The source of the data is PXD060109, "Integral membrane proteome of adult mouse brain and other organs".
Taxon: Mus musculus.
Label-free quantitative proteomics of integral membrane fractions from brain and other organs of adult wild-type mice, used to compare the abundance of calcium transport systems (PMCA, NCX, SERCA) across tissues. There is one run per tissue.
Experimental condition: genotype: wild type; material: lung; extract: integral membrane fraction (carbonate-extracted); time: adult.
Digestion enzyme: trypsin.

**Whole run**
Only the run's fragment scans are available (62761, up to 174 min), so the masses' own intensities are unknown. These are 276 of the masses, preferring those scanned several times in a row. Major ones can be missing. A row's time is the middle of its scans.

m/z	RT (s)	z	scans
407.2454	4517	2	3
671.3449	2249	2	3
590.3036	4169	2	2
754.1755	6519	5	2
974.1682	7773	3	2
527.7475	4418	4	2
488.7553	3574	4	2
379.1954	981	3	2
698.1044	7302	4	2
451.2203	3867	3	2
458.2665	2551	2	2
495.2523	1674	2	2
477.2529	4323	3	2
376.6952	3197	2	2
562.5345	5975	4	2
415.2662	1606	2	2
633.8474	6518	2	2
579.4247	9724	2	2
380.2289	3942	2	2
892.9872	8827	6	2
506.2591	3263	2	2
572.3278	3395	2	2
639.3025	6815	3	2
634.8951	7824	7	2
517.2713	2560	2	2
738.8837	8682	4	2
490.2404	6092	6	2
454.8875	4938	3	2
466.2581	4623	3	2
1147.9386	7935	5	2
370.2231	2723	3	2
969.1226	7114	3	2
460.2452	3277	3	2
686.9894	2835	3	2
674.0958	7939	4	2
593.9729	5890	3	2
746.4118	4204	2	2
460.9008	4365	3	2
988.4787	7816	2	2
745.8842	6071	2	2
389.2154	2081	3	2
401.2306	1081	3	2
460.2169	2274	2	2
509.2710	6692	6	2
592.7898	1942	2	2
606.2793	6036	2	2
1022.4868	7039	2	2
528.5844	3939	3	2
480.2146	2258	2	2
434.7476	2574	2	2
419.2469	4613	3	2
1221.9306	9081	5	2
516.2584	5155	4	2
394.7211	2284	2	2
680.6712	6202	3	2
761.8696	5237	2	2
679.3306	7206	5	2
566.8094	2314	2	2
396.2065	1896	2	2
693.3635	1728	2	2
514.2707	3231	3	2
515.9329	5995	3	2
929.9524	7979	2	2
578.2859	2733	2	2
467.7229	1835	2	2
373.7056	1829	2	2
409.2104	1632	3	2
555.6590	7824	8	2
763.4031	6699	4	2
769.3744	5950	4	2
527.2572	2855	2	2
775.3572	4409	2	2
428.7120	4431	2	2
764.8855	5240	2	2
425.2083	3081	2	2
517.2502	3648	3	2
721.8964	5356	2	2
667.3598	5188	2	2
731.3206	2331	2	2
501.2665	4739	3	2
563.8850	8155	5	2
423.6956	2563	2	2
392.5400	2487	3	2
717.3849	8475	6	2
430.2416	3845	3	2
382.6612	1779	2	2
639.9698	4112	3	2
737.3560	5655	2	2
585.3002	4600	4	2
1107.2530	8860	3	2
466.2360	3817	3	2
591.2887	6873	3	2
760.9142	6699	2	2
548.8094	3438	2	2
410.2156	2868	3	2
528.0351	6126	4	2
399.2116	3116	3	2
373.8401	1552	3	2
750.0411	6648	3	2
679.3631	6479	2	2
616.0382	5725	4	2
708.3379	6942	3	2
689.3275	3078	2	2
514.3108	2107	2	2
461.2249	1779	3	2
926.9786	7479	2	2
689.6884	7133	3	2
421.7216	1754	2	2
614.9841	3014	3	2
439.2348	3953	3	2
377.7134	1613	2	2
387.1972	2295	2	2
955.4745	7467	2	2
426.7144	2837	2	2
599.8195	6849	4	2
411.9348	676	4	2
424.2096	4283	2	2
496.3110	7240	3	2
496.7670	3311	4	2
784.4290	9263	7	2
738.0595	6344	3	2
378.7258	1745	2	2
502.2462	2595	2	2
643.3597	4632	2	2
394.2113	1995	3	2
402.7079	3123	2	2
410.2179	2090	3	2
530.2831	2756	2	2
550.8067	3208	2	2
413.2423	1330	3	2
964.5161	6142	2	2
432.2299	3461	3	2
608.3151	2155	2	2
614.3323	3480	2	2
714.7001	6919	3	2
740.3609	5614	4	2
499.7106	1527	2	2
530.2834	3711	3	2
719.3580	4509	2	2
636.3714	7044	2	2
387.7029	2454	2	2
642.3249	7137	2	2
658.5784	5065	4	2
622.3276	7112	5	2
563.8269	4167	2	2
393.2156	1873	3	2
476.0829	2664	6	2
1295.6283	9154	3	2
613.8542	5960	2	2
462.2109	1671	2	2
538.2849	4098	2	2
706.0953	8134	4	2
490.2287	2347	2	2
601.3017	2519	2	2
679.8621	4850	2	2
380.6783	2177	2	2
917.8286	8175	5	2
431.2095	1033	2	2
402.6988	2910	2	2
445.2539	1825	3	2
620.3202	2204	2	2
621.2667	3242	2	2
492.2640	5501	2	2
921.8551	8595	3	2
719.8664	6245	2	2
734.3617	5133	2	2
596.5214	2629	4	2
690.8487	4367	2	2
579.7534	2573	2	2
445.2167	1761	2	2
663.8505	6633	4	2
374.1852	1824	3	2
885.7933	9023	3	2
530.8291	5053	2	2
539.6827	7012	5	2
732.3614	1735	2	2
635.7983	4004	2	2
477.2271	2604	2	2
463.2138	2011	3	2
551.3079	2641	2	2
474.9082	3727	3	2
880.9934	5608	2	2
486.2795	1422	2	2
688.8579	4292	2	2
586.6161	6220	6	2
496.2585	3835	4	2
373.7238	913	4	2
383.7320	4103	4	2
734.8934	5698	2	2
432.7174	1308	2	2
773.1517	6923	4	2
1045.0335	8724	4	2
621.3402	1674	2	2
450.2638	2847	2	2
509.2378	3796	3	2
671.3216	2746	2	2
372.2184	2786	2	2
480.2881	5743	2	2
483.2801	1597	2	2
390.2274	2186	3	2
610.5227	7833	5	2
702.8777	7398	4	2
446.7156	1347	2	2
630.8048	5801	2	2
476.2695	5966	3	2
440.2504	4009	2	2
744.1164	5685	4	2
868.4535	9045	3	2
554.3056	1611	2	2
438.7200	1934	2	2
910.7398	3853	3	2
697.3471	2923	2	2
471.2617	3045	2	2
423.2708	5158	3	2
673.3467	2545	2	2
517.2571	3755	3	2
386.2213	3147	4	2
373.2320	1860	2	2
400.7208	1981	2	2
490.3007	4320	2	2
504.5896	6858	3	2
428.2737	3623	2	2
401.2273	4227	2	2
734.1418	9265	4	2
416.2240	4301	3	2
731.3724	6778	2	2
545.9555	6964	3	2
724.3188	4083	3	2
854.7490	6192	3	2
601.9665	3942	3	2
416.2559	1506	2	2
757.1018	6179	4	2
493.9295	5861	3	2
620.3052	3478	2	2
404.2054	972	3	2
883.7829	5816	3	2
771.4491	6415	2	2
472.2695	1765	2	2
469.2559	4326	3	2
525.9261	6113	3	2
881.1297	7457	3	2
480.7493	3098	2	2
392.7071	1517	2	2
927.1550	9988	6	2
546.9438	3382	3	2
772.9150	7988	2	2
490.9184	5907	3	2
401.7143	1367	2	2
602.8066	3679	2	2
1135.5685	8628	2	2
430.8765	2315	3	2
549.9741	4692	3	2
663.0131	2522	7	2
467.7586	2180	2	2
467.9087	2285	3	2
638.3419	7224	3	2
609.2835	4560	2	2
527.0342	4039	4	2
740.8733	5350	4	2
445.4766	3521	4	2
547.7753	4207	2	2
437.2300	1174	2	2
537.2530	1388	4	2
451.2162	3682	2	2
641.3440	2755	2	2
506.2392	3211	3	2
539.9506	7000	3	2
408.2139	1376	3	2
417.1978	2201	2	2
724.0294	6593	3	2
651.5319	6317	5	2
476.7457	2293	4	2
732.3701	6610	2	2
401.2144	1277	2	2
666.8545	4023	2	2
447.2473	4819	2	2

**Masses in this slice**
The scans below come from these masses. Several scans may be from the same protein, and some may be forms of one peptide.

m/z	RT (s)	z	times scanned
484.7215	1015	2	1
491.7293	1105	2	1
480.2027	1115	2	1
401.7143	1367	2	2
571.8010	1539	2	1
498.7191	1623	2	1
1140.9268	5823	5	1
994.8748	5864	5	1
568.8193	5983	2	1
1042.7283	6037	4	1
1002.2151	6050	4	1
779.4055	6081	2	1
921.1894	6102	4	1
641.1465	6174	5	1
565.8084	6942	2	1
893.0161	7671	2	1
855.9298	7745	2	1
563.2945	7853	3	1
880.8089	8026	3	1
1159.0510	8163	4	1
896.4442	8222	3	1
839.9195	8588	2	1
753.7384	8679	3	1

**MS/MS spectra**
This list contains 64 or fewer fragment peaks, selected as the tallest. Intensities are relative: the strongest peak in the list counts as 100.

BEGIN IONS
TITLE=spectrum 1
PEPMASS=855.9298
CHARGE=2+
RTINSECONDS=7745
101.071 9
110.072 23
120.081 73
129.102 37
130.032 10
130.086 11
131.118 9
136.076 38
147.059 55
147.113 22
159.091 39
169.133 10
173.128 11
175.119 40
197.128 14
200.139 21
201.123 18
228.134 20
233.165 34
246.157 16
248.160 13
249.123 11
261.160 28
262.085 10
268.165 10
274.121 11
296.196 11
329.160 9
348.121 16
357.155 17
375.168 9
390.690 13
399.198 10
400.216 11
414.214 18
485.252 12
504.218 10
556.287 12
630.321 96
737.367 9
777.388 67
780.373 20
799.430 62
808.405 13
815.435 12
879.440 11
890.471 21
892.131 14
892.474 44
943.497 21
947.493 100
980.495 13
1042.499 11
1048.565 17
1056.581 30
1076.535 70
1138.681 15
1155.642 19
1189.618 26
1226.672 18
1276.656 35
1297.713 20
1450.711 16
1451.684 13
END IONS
Ions assigned: 175.119: y1 +R, 246.157: y2 +A, 630.321: y6, 777.388: y7 +F, 890.471: y8 +L, 947.493: y9 +G, 1076.535: y10 +E, 1189.618: y11 +L, 1276.656: y12 +S, 1450.711: y13 +C(pam), 261.160: b2 +LF, 233.165: a2, 173.128: int. SL-28, 201.123: int. SL, 262.085: int. C(pam)S, 375.168: int. C(pam)SL, 120.081: imm F
Proposed sequence: LFC(pam)SLEGLFPASEAR
Assignment confidence: 90%
From: Intercellular adhesion molecule 1 (Icam1, P13597)

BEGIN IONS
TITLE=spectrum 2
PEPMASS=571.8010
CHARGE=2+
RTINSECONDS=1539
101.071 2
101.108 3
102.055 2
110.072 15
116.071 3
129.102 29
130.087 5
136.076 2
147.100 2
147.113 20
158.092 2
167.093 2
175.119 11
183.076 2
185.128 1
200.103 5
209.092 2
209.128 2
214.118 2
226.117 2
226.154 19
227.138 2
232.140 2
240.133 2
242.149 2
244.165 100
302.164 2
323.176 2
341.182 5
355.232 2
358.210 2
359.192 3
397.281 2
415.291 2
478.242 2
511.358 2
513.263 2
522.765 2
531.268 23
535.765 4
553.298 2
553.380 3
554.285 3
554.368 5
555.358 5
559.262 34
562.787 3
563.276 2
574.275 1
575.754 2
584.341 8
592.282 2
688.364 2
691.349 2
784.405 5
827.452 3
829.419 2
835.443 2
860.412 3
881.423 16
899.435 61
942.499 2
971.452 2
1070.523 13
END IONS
Ions assigned: 147.113: y1 +K, 244.165: y2 +P, 359.192: y3 +D, 584.341: y5 +PK, 835.443: y8 +GGH, 209.092: b2 +(pyro)-QP, 559.262: b6, 784.405: b8 +PK, 899.435: b9 +D, 129.102: y1-18, 130.087: y1-17, 226.154: y2-18, 227.138: y2-17, 341.182: y3-18, 881.423: b9-18, 531.268: a6, 214.118: int. VGG, 478.242: int. HPKD, 101.071: imm Q, 101.108: imm K, 110.072: imm H
Proposed sequence: (pyro)-QPVGGHPKDPK
Assignment confidence: 99%
From: Intercellular adhesion molecule 1 (Icam1, P13597)

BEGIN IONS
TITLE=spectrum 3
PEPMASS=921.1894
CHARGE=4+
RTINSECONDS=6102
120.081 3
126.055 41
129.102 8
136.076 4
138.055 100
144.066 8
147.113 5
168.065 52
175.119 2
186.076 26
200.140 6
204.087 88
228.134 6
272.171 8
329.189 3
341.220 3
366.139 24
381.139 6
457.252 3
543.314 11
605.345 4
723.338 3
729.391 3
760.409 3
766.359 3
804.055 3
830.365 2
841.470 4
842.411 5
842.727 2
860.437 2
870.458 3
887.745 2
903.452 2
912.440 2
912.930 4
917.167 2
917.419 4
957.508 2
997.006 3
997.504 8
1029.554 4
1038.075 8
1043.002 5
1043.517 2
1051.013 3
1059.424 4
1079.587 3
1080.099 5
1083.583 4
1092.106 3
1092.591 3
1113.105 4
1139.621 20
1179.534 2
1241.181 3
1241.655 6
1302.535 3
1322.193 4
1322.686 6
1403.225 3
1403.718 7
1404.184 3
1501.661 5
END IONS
Ions assigned: 175.119: y1 +R, 272.171: y2 +P, 329.189: y3 +G, 605.345: y5 +LY, 841.470: y7 +HV, 1083.583: y9 +EL, 760.409: b6-18, 138.055: HexNAc fragment oxonium, 144.066: HexNAc fragment oxonium, 168.065: HexNAc-2H2O oxonium, 186.076: HexNAc-H2O oxonium, 204.087: HexNAc oxonium, 366.139: HexHexNAc oxonium, 1038.075: Y0(2+), 1139.621: Y1(2+), 1322.193: Y3(2+), 1403.225: Y4(2+), 120.081: imm F, 136.076: imm Y, 1322.686: Y3(2+) M+1, 1403.718: Y4(2+) M+1
Proposed sequence: FLFKNQTLELHVLYGPR carrying about 1607 Da of N-glycan of unsettled composition
Assignment confidence: 90%
From: Intercellular adhesion molecule 1 (Icam1, P13597)

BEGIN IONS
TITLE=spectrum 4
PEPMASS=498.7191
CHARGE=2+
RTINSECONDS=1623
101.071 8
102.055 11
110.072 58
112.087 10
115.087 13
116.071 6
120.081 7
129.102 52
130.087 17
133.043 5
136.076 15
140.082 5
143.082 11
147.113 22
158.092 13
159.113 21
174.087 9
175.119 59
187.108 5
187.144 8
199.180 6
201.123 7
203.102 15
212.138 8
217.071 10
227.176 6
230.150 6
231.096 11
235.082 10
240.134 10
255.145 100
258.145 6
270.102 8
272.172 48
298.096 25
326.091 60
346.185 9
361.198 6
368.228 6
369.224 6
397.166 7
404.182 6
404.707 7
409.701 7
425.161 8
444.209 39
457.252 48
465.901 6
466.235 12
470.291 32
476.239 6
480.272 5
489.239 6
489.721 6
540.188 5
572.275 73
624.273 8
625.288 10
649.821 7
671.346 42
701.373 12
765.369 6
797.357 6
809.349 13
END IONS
Ions assigned: 175.119: y1 +R, 272.172: y2 +P, 457.252: y5 +GGA, 572.275: y6 +D, 671.346: y7 +V, 404.707: y8(2+) +H, 326.091: b2 +(fo)-C(cam)H, 425.161: b3 +V, 540.188: b4 +D, 158.092: y1-17, 255.145: y2-17, 298.096: a2, 397.166: a3, 110.072: imm H, 112.087: imm R-17, 133.043: imm C(cam)
Proposed sequence: (fo)-C(cam)HVDGGAPR
Assignment confidence: 90%
From: Intercellular adhesion molecule 1 (Icam1, P13597)

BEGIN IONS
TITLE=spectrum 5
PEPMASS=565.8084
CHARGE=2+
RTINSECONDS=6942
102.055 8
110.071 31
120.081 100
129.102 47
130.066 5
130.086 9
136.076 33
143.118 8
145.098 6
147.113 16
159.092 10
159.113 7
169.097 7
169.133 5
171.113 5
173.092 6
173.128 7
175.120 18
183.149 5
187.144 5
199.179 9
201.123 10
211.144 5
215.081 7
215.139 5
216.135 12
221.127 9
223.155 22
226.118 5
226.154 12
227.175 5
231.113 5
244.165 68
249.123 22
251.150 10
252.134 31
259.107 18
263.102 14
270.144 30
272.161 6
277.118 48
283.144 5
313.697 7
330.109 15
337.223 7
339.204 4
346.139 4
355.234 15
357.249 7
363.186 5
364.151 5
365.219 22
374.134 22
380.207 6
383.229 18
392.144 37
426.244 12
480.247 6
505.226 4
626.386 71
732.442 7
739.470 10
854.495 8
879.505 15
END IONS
Ions assigned: 147.113: y1 +K, 244.165: y2 +P, 357.249: y3 +I, 626.386: y6 +PAT, 313.697: y6(2+), 739.470: y7 +L, 854.495: y8 +D, 277.118: b2 +(fo)-TF, 392.144: b3 +D, 505.226: b4 +L, 129.102: y1-18, 130.086: y1-17, 226.154: y2-18, 259.107: b2-18, 374.134: b3-18, 102.055: a1, 249.123: a2, 364.151: a3, 145.098: int. AT-28, 169.097: int. PA, 173.092: int. AT, 183.149: int. LP-28, 187.144: int. TI-28, 211.144: int. LP, 215.139: int. TI, 252.134: int. PAT-18, 263.102: int. FD, 270.144: int. PAT, 383.229: int. LPAT, 120.081: imm F
Proposed sequence: (fo)-TFDLPATIPK
Assignment confidence: 80%
From: Intercellular adhesion molecule 1 (Icam1, P13597), if the peptide is right

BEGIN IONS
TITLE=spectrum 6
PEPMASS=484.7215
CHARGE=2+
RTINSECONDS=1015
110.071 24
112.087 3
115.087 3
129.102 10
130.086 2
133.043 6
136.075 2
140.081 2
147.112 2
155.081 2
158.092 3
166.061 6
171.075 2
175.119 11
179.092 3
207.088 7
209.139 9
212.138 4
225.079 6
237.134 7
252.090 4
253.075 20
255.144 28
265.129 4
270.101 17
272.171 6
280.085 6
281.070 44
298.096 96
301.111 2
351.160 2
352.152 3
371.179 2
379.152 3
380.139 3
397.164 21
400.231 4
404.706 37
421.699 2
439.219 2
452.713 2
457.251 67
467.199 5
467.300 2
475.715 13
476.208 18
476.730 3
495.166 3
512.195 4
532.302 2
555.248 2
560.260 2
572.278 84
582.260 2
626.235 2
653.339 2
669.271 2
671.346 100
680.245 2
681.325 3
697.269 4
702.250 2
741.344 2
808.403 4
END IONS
Compared with scan 4, this peptide measures about 28.00 Da lighter. The peaks in common include scan 4's y1, y2, y5, y6, y7 and y8(2+). Shifted by that mass: that scan's b2 to 298.096, b3 to 397.164, b4 to 512.195.
Ions assigned: 175.119: y1 +R, 272.171: y2 +P, 400.231: y4 +GA, 457.251: y5 +G, 572.278: y6 +D, 671.346: y7 +V, 808.403: y8 +H, 404.706: y8(2+), 298.096: b2 +C(cam)H, 397.164: b3 +V, 512.195: b4 +D, 626.235: b6 +GG, 697.269: b7 +A, 158.092: y1-17, 255.144: y2-17, 555.248: y6-17, 653.339: y7-18, 280.085: b2-18, 379.152: b3-18, 133.043: a1, 270.101: a2, 669.271: a7, 475.715: precursor-18(2+), 476.208: precursor-17(2+), 209.139: int. HV-28, 237.134: int. HV, 301.111: int. DGGA, 110.071: imm H, 112.087: imm R-17
Proposed sequence: C(cam)HVDGGAPR
Assignment confidence: 99%
From: Intercellular adhesion molecule 1 (Icam1, P13597)

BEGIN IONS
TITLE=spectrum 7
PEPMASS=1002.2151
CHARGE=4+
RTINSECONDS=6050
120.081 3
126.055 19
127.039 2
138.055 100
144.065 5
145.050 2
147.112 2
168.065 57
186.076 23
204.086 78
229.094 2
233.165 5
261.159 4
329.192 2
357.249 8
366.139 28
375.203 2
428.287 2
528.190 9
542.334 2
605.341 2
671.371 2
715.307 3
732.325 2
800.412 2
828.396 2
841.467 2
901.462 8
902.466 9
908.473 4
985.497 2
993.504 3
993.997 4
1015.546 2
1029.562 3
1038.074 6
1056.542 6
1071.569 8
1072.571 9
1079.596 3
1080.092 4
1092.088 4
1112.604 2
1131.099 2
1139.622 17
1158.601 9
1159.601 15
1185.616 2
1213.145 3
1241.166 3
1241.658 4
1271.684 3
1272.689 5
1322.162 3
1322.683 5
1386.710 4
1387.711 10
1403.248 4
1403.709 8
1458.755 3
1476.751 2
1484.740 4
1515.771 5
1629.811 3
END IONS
Ions assigned: 329.192: y3 +GPR, 605.341: y5 +LY, 841.467: y7 +HV, 261.159: b2 +FL, 233.165: a2, 138.055: HexNAc fragment oxonium, 144.065: HexNAc fragment oxonium, 168.065: HexNAc-2H2O oxonium, 186.076: HexNAc-H2O oxonium, 204.086: HexNAc oxonium, 366.139: HexHexNAc oxonium, 528.190: Hex2HexNAc oxonium, 1038.074: Y0(2+), 1139.622: Y1(2+), 1241.166: Y2(2+), 1322.162: Y3(2+), 120.081: imm F, 1241.658: Y2(2+) M+1
Proposed sequence: FLFKN(HexNAc4Hex6Fuc1)QTLELHVLYGPR
Assignment confidence: 90%
From: Intercellular adhesion molecule 1 (Icam1, P13597)

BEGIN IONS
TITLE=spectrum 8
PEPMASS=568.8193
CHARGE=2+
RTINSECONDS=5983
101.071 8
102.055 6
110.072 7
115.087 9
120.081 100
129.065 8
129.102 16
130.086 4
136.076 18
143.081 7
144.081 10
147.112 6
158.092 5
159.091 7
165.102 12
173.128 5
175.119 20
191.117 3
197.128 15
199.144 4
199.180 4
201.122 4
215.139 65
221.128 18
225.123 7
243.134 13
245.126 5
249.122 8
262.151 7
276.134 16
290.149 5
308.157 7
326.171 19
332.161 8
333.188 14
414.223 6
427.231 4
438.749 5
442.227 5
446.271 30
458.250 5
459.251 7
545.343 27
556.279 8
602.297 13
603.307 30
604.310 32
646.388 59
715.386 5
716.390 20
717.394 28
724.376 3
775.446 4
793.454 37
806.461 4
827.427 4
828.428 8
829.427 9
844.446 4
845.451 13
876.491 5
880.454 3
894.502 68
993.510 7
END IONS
Ions assigned: 175.119: y1 +R, 262.151: y2 +S, 333.188: y3 +A, 446.271: y4 +L, 545.343: y5 +V, 646.388: y6 +T, 793.454: y7 +F, 894.502: y8 +T, 243.134: b2 +EI, 158.092: y1-17, 245.126: y2-17, 775.446: y7-18, 876.491: y8-18, 438.749: y8-18(2+), 225.123: b2-18, 326.171: b3-18, 102.055: a1, 215.139: a2, 173.128: int. TV-28, 201.122: int. TV, 221.128: int. TF-28, 249.122: int. TF, 120.081: imm F
Proposed sequence: EITFTVLASR
Assignment confidence: 99%
From: Intercellular adhesion molecule 1 (Icam1, P13597)

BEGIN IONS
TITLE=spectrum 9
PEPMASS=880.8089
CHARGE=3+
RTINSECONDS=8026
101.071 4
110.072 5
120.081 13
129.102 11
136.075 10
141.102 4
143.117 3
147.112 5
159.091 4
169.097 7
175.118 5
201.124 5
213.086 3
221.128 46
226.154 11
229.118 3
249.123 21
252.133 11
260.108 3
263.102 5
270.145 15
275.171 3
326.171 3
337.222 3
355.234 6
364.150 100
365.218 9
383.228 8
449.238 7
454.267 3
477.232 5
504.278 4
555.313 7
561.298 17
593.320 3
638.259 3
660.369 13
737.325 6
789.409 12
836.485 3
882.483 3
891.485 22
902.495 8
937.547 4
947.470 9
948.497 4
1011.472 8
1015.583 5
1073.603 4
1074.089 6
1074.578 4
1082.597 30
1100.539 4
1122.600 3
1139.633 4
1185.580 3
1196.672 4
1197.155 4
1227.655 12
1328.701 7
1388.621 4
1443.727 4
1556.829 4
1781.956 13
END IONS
Ions assigned: 147.112: y1 +K, 275.171: y2 +Q, 504.278: y4 +TQ, 561.298: y5 +G, 660.369: y6 +V, 789.409: y7 +E, 902.495: y8 +L, 1015.583: y9 +L, 1227.655: y11 +PD, 1328.701: y12 +T, 1443.727: y13 +D, 1556.829: y14 +L, 1781.956: y16 +PK, 891.485: y16(2+), 1082.597: y20(2+), 249.123: b2 +TF, 364.150: b3 +D, 477.232: b4 +L, 129.102: y1-18, 882.483: y16-18(2+), 1074.089: y20-17(2+), 221.128: a2, 449.238: a4, 141.102: int. PA-28, 169.097: int. PA, 201.124: int. DL-28, 213.086: int. PD, 226.154: int. PK, 229.118: int. DL, 252.133: int. PAT-18, 263.102: int. FD, 270.145: int. PAT, 326.171: int. DLP, 383.228: int. LPAT, 454.267: int. PKLD, 555.313: int. PKLDT, 101.071: imm Q, 120.081: imm F
Proposed sequence: TFDLPATIPKLDTPDLLEVGTQQK
Assignment confidence: 99%
From: Intercellular adhesion molecule 1 (Icam1, P13597)

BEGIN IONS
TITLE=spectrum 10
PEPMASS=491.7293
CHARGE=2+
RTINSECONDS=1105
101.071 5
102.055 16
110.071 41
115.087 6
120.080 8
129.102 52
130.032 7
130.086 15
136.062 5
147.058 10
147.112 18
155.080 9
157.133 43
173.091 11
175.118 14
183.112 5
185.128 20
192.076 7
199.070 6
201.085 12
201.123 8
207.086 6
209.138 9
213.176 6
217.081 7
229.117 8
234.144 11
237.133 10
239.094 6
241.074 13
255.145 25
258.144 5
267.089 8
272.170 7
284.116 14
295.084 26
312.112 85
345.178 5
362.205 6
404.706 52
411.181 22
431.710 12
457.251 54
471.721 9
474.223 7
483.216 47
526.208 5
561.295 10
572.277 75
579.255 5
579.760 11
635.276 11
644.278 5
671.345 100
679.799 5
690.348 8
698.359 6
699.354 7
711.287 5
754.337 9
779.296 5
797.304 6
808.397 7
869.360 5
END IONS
Relative to scan 6, the neutral mass is about 14.02 Da heavier. Recurring here: that scan's y1, y2, y5, y6, y7, y8 and y8(2+). Shifted by that mass: that scan's b2 to 312.112, b3 to 411.181, b4 to 526.208, b7 to 711.287.
Ions assigned: 175.118: y1 +R, 272.170: y2 +P, 457.251: y5 +GGA, 572.277: y6 +D, 671.345: y7 +V, 808.397: y8 +H, 404.706: y8(2+), 312.112: b2 +C(pam)H, 411.181: b3 +V, 526.208: b4 +D, 711.287: b7 +GGA, 255.145: y2-17, 147.058: a1, 284.116: a2, 483.216: precursor-17(2+), 209.138: int. HV-28, 237.133: int. HV, 110.071: imm H
Proposed sequence: C(pam)HVDGGAPR
Assignment confidence: 90%
From: Intercellular adhesion molecule 1 (Icam1, P13597)

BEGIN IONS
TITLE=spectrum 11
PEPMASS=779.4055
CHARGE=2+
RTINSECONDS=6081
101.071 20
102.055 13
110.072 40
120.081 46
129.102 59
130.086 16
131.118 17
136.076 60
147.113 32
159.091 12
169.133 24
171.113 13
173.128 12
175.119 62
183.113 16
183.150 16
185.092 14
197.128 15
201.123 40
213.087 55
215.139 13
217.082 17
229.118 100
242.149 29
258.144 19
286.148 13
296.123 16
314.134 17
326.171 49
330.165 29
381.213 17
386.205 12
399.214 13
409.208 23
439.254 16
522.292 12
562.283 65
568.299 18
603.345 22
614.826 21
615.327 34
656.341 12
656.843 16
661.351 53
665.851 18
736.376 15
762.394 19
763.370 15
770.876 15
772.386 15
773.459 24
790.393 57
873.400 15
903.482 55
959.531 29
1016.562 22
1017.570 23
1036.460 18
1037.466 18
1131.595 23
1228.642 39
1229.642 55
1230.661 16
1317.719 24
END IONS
Ions assigned: 147.113: y1 +K, 562.283: y5, 661.351: y6 +V, 790.393: y7 +E, 903.482: y8 +L, 1016.562: y9 +L, 1131.595: y10 +D, 1228.642: y11 +P, 614.826: y11(2+), 229.118: b2 +LD, 330.165: b3 +T, 129.102: y1-18, 130.086: y1-17, 258.144: y2-18, 386.205: y3-18, 772.386: y7-18, 656.341: y12-18(2+), 409.208: b4-18, 201.123: a2, 296.123: int. DTP-18, 314.134: int. DTP, 326.171: int. PDL, 439.254: int. PDLL, 568.299: int. PDLLE, 101.071: imm Q, 102.055: imm E, 656.843: y12-18(2+) M+1, 1017.570: y9 M+1, 1229.642: y11 M+1
Proposed sequence: LDTPDLLEVGTQQ(deam)K
Assignment confidence: 50%
Lower-ranked matches: LDTPDLLEVGTQ(deam)QK, probability 45%
From: Intercellular adhesion molecule 1 (Icam1, P13597)

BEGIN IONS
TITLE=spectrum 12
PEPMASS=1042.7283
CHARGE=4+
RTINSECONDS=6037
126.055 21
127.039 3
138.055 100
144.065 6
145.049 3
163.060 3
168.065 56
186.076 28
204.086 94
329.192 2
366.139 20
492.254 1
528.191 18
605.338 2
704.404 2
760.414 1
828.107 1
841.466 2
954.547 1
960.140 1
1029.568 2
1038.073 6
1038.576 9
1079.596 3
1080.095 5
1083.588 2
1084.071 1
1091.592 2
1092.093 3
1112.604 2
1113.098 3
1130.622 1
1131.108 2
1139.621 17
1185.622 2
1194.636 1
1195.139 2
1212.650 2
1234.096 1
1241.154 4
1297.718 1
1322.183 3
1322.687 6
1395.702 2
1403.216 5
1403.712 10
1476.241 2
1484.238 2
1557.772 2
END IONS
Ions assigned: 329.192: y3 +GPR, 492.254: y4 +Y, 605.338: y5 +L, 704.404: y6 +V, 841.466: y7 +H, 954.547: y8 +L, 1083.588: y9 +E, 1297.718: y11 +TL, 760.414: b6-18, 138.055: HexNAc fragment oxonium, 144.065: HexNAc fragment oxonium, 168.065: HexNAc-2H2O oxonium, 186.076: HexNAc-H2O oxonium, 204.086: HexNAc oxonium, 366.139: HexHexNAc oxonium, 528.191: Hex2HexNAc oxonium, 1038.073: Y0(2+), 1241.154: Y2(2+), 1322.183: Y3(2+), 1484.238: Y5(2+), 1038.576: Y0(2+) M+1, 1322.687: Y3(2+) M+1
Proposed sequence: FLFKN(HexNAc4Hex7Fuc1)QTLELHVLYGPR
Assignment confidence: 90%
From: Intercellular adhesion molecule 1 (Icam1, P13597)

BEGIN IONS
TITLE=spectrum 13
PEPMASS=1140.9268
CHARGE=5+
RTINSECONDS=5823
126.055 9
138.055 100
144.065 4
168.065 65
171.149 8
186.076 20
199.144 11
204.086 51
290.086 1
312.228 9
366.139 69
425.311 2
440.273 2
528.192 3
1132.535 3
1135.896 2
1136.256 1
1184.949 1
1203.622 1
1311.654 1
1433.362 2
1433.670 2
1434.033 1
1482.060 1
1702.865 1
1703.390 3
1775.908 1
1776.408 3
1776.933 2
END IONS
Ions assigned: nothing assigned
Proposed sequence: unknown

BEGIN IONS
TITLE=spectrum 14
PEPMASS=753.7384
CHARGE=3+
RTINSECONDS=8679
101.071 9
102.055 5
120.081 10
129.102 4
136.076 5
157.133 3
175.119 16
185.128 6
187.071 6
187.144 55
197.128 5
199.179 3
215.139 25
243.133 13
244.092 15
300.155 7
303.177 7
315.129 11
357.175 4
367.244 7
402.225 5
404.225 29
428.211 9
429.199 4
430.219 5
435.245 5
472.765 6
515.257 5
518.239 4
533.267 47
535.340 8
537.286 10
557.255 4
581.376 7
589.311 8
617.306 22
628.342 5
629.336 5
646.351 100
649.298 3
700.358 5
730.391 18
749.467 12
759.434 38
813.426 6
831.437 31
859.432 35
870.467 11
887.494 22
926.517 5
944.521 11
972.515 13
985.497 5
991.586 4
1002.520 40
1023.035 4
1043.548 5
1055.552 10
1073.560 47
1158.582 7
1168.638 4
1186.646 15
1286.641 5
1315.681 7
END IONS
Ions assigned: 175.119: y1 +R, 303.177: y2 +Q, 404.225: y3 +T, 533.267: y4 +E, 646.351: y5 +L, 759.434: y6 +I, 887.494: y7 +Q, 1002.520: y8 +D, 1315.681: y11 +ELA, 1023.035: y17(2+), 215.139: b2 +TL, 581.376: b5 +PLR, 831.437: b7 +C(triox)V, 944.521: b8 +L, 472.765: b8(2+), 1073.560: b9 +E, 537.286: b9(2+), 1186.646: b10 +L, 515.257: y4-18, 628.342: y5-18, 870.467: y7-17, 435.245: y7-18(2+), 985.497: y8-17, 197.128: b2-18, 813.426: b7-18, 926.517: b8-18, 1055.552: b9-18, 1168.638: b10-18, 187.144: a2, 157.133: int. LA-28, 185.128: int. LA, 187.071: int. AD, 243.133: int. LE, 244.092: int. DQ, 300.155: int. LAD, 315.129: int. ADQ, 357.175: int. DQI, 367.244: int. PLR, 428.211: int. LADQ, 429.199: int. ELAD, 518.239: int. PLRC(triox), 617.306: int. PLRC(triox)V, 730.391: int. PLRC(triox)VL, 101.071: imm Q, 102.055: imm E
Proposed sequence: TLPLRC(triox)VLELADQILETQR
Assignment confidence: 85%
From: Intercellular adhesion molecule 1 (Icam1, P13597)

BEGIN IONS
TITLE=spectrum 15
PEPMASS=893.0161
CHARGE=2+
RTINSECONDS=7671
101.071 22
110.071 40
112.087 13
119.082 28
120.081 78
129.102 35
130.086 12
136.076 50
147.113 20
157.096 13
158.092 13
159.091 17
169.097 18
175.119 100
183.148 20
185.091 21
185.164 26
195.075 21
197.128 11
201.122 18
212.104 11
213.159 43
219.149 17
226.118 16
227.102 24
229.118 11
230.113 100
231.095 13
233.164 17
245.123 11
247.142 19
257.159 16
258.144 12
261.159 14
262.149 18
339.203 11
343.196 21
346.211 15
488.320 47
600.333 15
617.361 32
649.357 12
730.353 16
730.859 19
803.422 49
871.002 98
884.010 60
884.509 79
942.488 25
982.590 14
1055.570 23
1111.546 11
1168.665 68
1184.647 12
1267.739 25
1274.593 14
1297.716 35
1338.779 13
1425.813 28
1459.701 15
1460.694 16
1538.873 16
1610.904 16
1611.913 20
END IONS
Ions assigned: 175.119: y1 +R, 262.149: y2 +S, 488.320: y4 +IL, 617.361: y5 +E, 803.422: y7 +GE, 230.113: b2 +TQ, 343.196: b3 +L, 600.333: b6 +SAV, 982.590: b9 +LLR, 1168.665: b11 +GE, 1297.716: b12 +E, 649.357: b12(2+), 1610.904: b15 +ILS, 158.092: y1-17, 245.123: y2-17, 942.488: y8-17, 1055.570: y9-17, 1267.739: y11-17, 1338.779: y12-17, 1425.813: y13-17, 1538.873: y14-17, 212.104: b2-18, 884.010: precursor-18(2+), 884.509: precursor-17(2+), 185.164: int. VL-28, 201.122: int. LS, 213.159: int. VL, 258.144: int. SAV, 101.071: imm Q, 112.087: imm R-17, 1611.913: b15 M+1
Proposed sequence: TQLSAVLLRGEEILSR
Assignment confidence: 99%
From: Intercellular adhesion molecule 1 (Icam1, P13597)

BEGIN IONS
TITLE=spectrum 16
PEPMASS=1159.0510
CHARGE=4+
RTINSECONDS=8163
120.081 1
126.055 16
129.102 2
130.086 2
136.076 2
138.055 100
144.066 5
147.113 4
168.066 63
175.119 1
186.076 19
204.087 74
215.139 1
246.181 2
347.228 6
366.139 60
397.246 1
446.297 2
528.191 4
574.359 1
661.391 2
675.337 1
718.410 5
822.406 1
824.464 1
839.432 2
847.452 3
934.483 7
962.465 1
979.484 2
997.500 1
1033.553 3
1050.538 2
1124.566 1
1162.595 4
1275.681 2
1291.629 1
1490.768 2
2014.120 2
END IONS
Ions assigned: nothing assigned
Proposed sequence: unassigned

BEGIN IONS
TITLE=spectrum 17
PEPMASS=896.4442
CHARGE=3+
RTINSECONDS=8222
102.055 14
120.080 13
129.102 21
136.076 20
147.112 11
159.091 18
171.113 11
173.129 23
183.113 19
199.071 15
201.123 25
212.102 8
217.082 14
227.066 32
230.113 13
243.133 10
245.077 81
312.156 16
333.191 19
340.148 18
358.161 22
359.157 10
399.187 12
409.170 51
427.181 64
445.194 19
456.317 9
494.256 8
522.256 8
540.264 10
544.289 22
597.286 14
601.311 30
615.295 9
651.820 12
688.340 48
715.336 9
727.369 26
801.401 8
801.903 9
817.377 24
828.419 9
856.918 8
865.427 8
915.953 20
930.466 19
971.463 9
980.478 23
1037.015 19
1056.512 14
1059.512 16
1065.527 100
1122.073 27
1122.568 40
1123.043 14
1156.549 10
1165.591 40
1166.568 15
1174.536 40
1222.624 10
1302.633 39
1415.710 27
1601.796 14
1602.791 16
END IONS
Ions assigned: 147.112: y1 +K, 333.191: y2 +W, 544.289: y4 +PN, 601.311: y5 +G, 688.340: y6 +S, 817.377: y7 +E, 930.466: y8 +L, 1059.512: y9 +E, 1174.536: y10 +D, 1302.633: y11 +K, 651.820: y11(2+), 1415.710: y12 +L, 1601.796: y13 +W, 801.401: y13(2+), 865.427: y14(2+) +Q, 915.953: y15(2+) +T, 980.478: y16(2+) +E, 1037.015: y17(2+) +L, 1065.527: y18(2+) +G, 1122.073: y19(2+) +L, 1165.591: y20(2+) +S, 245.077: b2 +ED, 358.161: b3 +L, 445.194: b4 +S, 615.295: b6 +LG, 129.102: y1-18, 856.918: y14-17(2+), 971.463: y16-18(2+), 1056.512: y18-18(2+), 227.066: b2-18, 340.148: b3-18, 427.181: b4-18, 540.264: b5-18, 597.286: b6-18, 102.055: a1, 217.082: a2, 171.113: int. LG, 173.129: int. LS-28, 183.113: int. LS-18, 201.123: int. LS, 212.102: int. PN, 230.113: int. TQ, 243.133: int. LE, 359.157: int. ETQ, 159.091: imm W, 801.903: y13(2+) M+1, 1122.568: y19(2+) M+1, 1602.791: y13 M+1
Proposed sequence: EDLSLGLETQWLKDELESGPNWK
Assignment confidence: 50%
Lower-ranked matches: EDISLGLETQWLKDELESGPNWK, probability 50%
From: Intercellular adhesion molecule 1 (Icam1, P13597)

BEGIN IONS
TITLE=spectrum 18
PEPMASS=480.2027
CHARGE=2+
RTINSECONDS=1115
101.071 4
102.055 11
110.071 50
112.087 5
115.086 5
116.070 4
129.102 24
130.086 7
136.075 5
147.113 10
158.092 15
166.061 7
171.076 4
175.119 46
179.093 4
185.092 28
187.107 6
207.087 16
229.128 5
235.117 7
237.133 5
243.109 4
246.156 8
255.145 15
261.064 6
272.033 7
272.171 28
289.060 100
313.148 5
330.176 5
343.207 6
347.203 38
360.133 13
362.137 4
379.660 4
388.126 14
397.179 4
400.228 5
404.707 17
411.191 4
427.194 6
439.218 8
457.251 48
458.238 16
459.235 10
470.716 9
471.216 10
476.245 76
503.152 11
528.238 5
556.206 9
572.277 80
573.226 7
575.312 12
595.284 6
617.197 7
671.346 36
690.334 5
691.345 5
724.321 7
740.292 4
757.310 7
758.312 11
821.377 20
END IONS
Compared with scan 6, the neutral mass is about 9.04 Da lighter. Shared peaks include that scan's y1, y2, y4, y5, y6, y7 and y8(2+). Moved by the same mass: scan 6's b2 to 289.060, b3 to 388.126, b4 to 503.152, b6 to 617.197.
Ions assigned: 175.119: y1 +R, 272.171: y2 +P, 343.207: y3 +A, 400.228: y4 +G, 457.251: y5 +G, 229.128: y5(2+), 572.277: y6 +D, 671.346: y7 +V, 404.707: y8(2+) +H, 289.060: b2 +C(triox)H, 388.126: b3 +V, 503.152: b4 +D, 617.197: b6 +GG, 158.092: y1-17, 255.145: y2-17, 261.064: a2, 360.133: a3, 237.133: int. HV, 110.071: imm H, 112.087: imm R-17
Proposed sequence: C(triox)HVDGGAPR
Assignment confidence: 90%
From: Intercellular adhesion molecule 1 (Icam1, P13597)

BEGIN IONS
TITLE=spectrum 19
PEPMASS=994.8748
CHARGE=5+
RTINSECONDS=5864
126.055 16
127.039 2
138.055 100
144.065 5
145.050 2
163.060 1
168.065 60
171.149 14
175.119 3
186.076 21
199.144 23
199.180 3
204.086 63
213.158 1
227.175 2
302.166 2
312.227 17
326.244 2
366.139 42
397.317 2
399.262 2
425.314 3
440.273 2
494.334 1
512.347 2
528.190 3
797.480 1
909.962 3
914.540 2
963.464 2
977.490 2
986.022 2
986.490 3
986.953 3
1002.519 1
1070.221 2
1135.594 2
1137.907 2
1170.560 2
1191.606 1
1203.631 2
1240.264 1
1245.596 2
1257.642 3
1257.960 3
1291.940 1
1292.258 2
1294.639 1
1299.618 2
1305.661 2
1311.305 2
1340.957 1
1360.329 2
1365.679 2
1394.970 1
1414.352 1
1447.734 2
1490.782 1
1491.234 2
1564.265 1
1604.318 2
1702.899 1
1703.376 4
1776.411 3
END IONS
Ions assigned: 175.119: y1 +R, 440.273: y3 +HK, 1257.642: y11, 199.144: b2 +VV, 312.227: b3 +L, 425.314: b4 +L, 512.347: b5 +S, 797.480: b8 +GVE, 494.334: b5-18, 171.149: a2, 397.317: a4, 138.055: HexNAc fragment oxonium, 144.065: HexNAc fragment oxonium, 168.065: HexNAc-2H2O oxonium, 186.076: HexNAc-H2O oxonium, 204.086: HexNAc oxonium, 366.139: HexHexNAc oxonium, 528.190: Hex2HexNAc oxonium, 1135.594: Y1(3+), 1311.305: Y4(3+), 1702.899: Y1(2+), 199.180: int. LL-28, 213.158: int. VL, 227.175: int. LL, 326.244: int. VLL
Proposed sequence: VVLLSGVEPRPPTPQVQFTLNASSEDHKR with an N-glycan of about 1769 Da, composition not settled
Assignment confidence: 90%
From: Intercellular adhesion molecule 1 (Icam1, P13597)

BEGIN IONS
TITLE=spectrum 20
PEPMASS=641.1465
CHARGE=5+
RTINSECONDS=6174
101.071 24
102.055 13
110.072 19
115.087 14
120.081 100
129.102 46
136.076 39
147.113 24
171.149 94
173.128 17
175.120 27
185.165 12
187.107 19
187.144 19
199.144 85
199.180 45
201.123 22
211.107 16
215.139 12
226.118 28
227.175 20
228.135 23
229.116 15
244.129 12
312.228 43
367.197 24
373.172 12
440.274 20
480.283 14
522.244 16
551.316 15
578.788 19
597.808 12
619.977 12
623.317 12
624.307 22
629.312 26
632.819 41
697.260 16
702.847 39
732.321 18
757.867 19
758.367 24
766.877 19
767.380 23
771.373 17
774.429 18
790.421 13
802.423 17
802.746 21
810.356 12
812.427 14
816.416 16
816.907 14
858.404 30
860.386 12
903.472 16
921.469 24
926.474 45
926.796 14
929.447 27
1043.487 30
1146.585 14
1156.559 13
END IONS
Ions assigned: 175.120: y1 +R, 440.274: y3 +HK, 771.373: y6 +SED, 858.404: y7 +S, 929.447: y8 +A, 1043.487: y9 +N, 522.244: y9(2+), 1156.559: y10 +L, 578.788: y10(2+), 629.312: y11(2+) +T, 702.847: y12(2+) +F, 766.877: y13(2+) +Q, 816.416: y14(2+) +V, 802.423: y21(3+), 926.474: y25(3+), 199.144: b2 +VV, 312.228: b3 +L, 757.867: y13-18(2+), 758.367: y13-17(2+), 171.149: a2, 173.128: int. LS-28, 187.144: int. TL-28, 199.180: int. LL-28, 201.123: int. LS, 211.107: int. VE-18, 215.139: int. TL, 226.118: int. PQ, 227.175: int. LL, 228.135: int. QV, 229.116: int. VE, 244.129: int. SGV, 373.172: int. SGVE, 101.071: imm Q, 102.055: imm E, 110.072: imm H, 120.081: imm F, 767.380: y13(2+) M+1
Proposed sequence: VVLLSGVEPRPPTPQVQFTLNASSEDHKR
Assignment confidence: 99%
From: Intercellular adhesion molecule 1 (Icam1, P13597)

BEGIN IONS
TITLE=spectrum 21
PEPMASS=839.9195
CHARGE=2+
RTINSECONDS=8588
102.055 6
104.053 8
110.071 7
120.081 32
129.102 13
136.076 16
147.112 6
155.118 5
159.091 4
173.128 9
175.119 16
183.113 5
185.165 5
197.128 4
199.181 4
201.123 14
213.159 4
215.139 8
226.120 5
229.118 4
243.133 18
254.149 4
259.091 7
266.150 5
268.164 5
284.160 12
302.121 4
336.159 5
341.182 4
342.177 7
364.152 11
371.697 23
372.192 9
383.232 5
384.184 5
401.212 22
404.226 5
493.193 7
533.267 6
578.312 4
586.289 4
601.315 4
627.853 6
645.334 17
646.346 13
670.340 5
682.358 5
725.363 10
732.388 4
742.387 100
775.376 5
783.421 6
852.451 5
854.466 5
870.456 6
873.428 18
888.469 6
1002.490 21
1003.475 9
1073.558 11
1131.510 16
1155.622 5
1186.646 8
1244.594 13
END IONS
Ions assigned: 175.119: y1 +R, 404.226: y3 +TQ, 533.267: y4 +E, 646.346: y5 +L, 1073.558: y9, 1186.646: y10 +L, 364.152: b3 +C(triox)VL, 493.193: b4 +E, 870.456: y7-17, 336.159: a3, 102.055: imm E
Proposed sequence: C(triox)VLELADQILETQR
Assignment confidence: 35%
From: Intercellular adhesion molecule 1 (Icam1, P13597), if the peptide is right

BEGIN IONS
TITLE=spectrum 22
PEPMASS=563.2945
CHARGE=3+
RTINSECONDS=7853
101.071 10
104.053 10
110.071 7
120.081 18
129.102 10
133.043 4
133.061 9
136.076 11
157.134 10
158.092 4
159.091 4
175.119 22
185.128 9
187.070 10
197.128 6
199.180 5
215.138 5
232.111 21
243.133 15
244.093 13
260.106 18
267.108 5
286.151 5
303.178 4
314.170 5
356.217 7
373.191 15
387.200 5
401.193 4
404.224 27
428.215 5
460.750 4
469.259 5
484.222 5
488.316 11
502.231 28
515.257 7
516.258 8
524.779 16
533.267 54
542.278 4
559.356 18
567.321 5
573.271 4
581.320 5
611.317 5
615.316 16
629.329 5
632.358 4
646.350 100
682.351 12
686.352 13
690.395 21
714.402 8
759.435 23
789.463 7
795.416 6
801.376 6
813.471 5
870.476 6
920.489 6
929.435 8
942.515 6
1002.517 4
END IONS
Against scan 14, the neutral mass is about 571.33 Da lighter. The peaks in common include that scan's y1, y2, y3, y4, y5, y6 and y8. Shifted by that mass: scan 14's b7 to 260.106 (b2 here), b8 to 373.191 (b3 here), b9 to 502.231 (b4 here), b10 to 615.316 (b5 here).
Ions assigned: 175.119: y1 +R, 303.178: y2 +Q, 404.224: y3 +T, 533.267: y4 +E, 646.350: y5 +L, 759.435: y6 +I, 1002.517: y8 +DQ, 260.106: b2 +C(cam)V, 373.191: b3 +L, 502.231: b4 +E, 615.316: b5 +L, 686.352: b6 +A, 801.376: b7 +D, 929.435: b8 +Q, 158.092: y1-17, 286.151: y2-17, 387.200: y3-17, 515.257: y4-18, 629.329: y5-17, 484.222: b4-18, 133.043: a1, 232.111: a2, 157.134: int. LA-28, 185.128: int. LA, 187.070: int. AD, 215.138: int. LE-28, 243.133: int. LE, 244.093: int. DQ, 314.170: int. ELA, 356.217: int. LEL, 428.215: int. LADQ, 101.071: imm Q
Proposed sequence: C(cam)VLELADQILETQR
Assignment confidence: 99%
From: Intercellular adhesion molecule 1 (Icam1, P13597)

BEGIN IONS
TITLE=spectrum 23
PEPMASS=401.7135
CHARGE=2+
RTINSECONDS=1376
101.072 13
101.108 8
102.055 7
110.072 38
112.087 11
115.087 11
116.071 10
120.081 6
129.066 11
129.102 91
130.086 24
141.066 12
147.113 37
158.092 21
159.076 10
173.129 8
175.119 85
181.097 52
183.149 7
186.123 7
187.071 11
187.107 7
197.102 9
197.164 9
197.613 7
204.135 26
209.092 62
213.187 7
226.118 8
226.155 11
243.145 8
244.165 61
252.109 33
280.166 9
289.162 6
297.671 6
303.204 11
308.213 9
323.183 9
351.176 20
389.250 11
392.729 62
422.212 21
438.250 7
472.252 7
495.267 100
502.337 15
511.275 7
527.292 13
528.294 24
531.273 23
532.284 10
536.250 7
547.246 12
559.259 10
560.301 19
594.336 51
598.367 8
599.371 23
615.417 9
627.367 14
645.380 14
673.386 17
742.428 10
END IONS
Against scan 2, the neutral mass is about 340.18 Da lighter. Shared peaks include scan 2's b2, b6, y1 and y2. Shifted by that mass: scan 2's y8 to 495.267 (y5 here).
Ions assigned: 147.113: y1 +K, 244.165: y2 +P, 438.250: y4 +GH, 495.267: y5 +G, 594.336: y6 +V, 297.671: y6(2+), 209.092: b2 +(pyro)-QP, 559.259: b6, 129.102: y1-18, 130.086: y1-17, 226.155: y2-18, 181.097: a2, 280.166: a3, 252.109: int. GGH, 351.176: int. VGGH, 101.072: imm Q, 101.108: imm K, 110.072: imm H
Proposed sequence: (pyro)-QPVGGHPK
Assignment confidence: 99%
From: Intercellular adhesion molecule 1 (Icam1, P13597)

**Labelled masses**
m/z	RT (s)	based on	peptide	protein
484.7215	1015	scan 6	C(cam)HVDGGAPR	Icam1
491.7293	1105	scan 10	C(pam)HVDGGAPR	Icam1
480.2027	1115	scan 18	C(triox)HVDGGAPR	Icam1
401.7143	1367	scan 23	(pyro)-QPVGGHPK	Icam1
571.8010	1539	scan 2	(pyro)-QPVGGHPKDPK	Icam1
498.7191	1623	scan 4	(fo)-C(cam)HVDGGAPR	Icam1
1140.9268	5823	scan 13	unknown	-
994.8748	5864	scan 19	VVLLSGVEPRPPTPQVQFTLNASSEDHKR plus an N-glycan near 1769 Da; its composition is open	Icam1
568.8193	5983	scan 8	EITFTVLASR	Icam1
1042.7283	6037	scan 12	FLFKN(HexNAc4Hex7Fuc1)QTLELHVLYGPR	Icam1
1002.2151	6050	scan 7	FLFKN(HexNAc4Hex6Fuc1)QTLELHVLYGPR	Icam1
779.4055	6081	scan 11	LDTPDLLEVGTQQ(deam)K (site uncertain)	Icam1
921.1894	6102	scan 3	FLFKNQTLELHVLYGPR carrying about 1607 Da of N-glycan of unsettled composition	Icam1
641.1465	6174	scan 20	VVLLSGVEPRPPTPQVQFTLNASSEDHKR	Icam1
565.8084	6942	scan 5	(fo)-TFDLPATIPK (uncertain)	Icam1, if the peptide is right
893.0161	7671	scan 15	TQLSAVLLRGEEILSR	Icam1
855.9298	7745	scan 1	LFC(pam)SLEGLFPASEAR	Icam1
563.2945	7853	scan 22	C(cam)VLELADQILETQR	Icam1
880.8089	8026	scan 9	TFDLPATIPKLDTPDLLEVGTQQK	Icam1
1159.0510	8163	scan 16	unknown	-
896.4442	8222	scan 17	EDLSLGLETQWLKDELESGPNWK (I or L uncertain)	Icam1
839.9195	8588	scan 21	C(triox)VLELADQILETQR (only a guess)	Icam1, if the peptide is right
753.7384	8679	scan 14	TLPLRC(triox)VLELADQILETQR	Icam1

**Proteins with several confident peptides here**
- Scans 1, 2, 3, 4, 6, 7, 8, 9, 10, 11, 12, 14, 15, 17, 18, 19, 20, 22 and 23: 13 peptides of Intercellular adhesion molecule 1 (Icam1, P13597). These scans cover residues 54-76, 134-179, 213-251, 287-305, 342-370 and 384-400 of its 537 residues. Scans 5 and 21 may belong here too.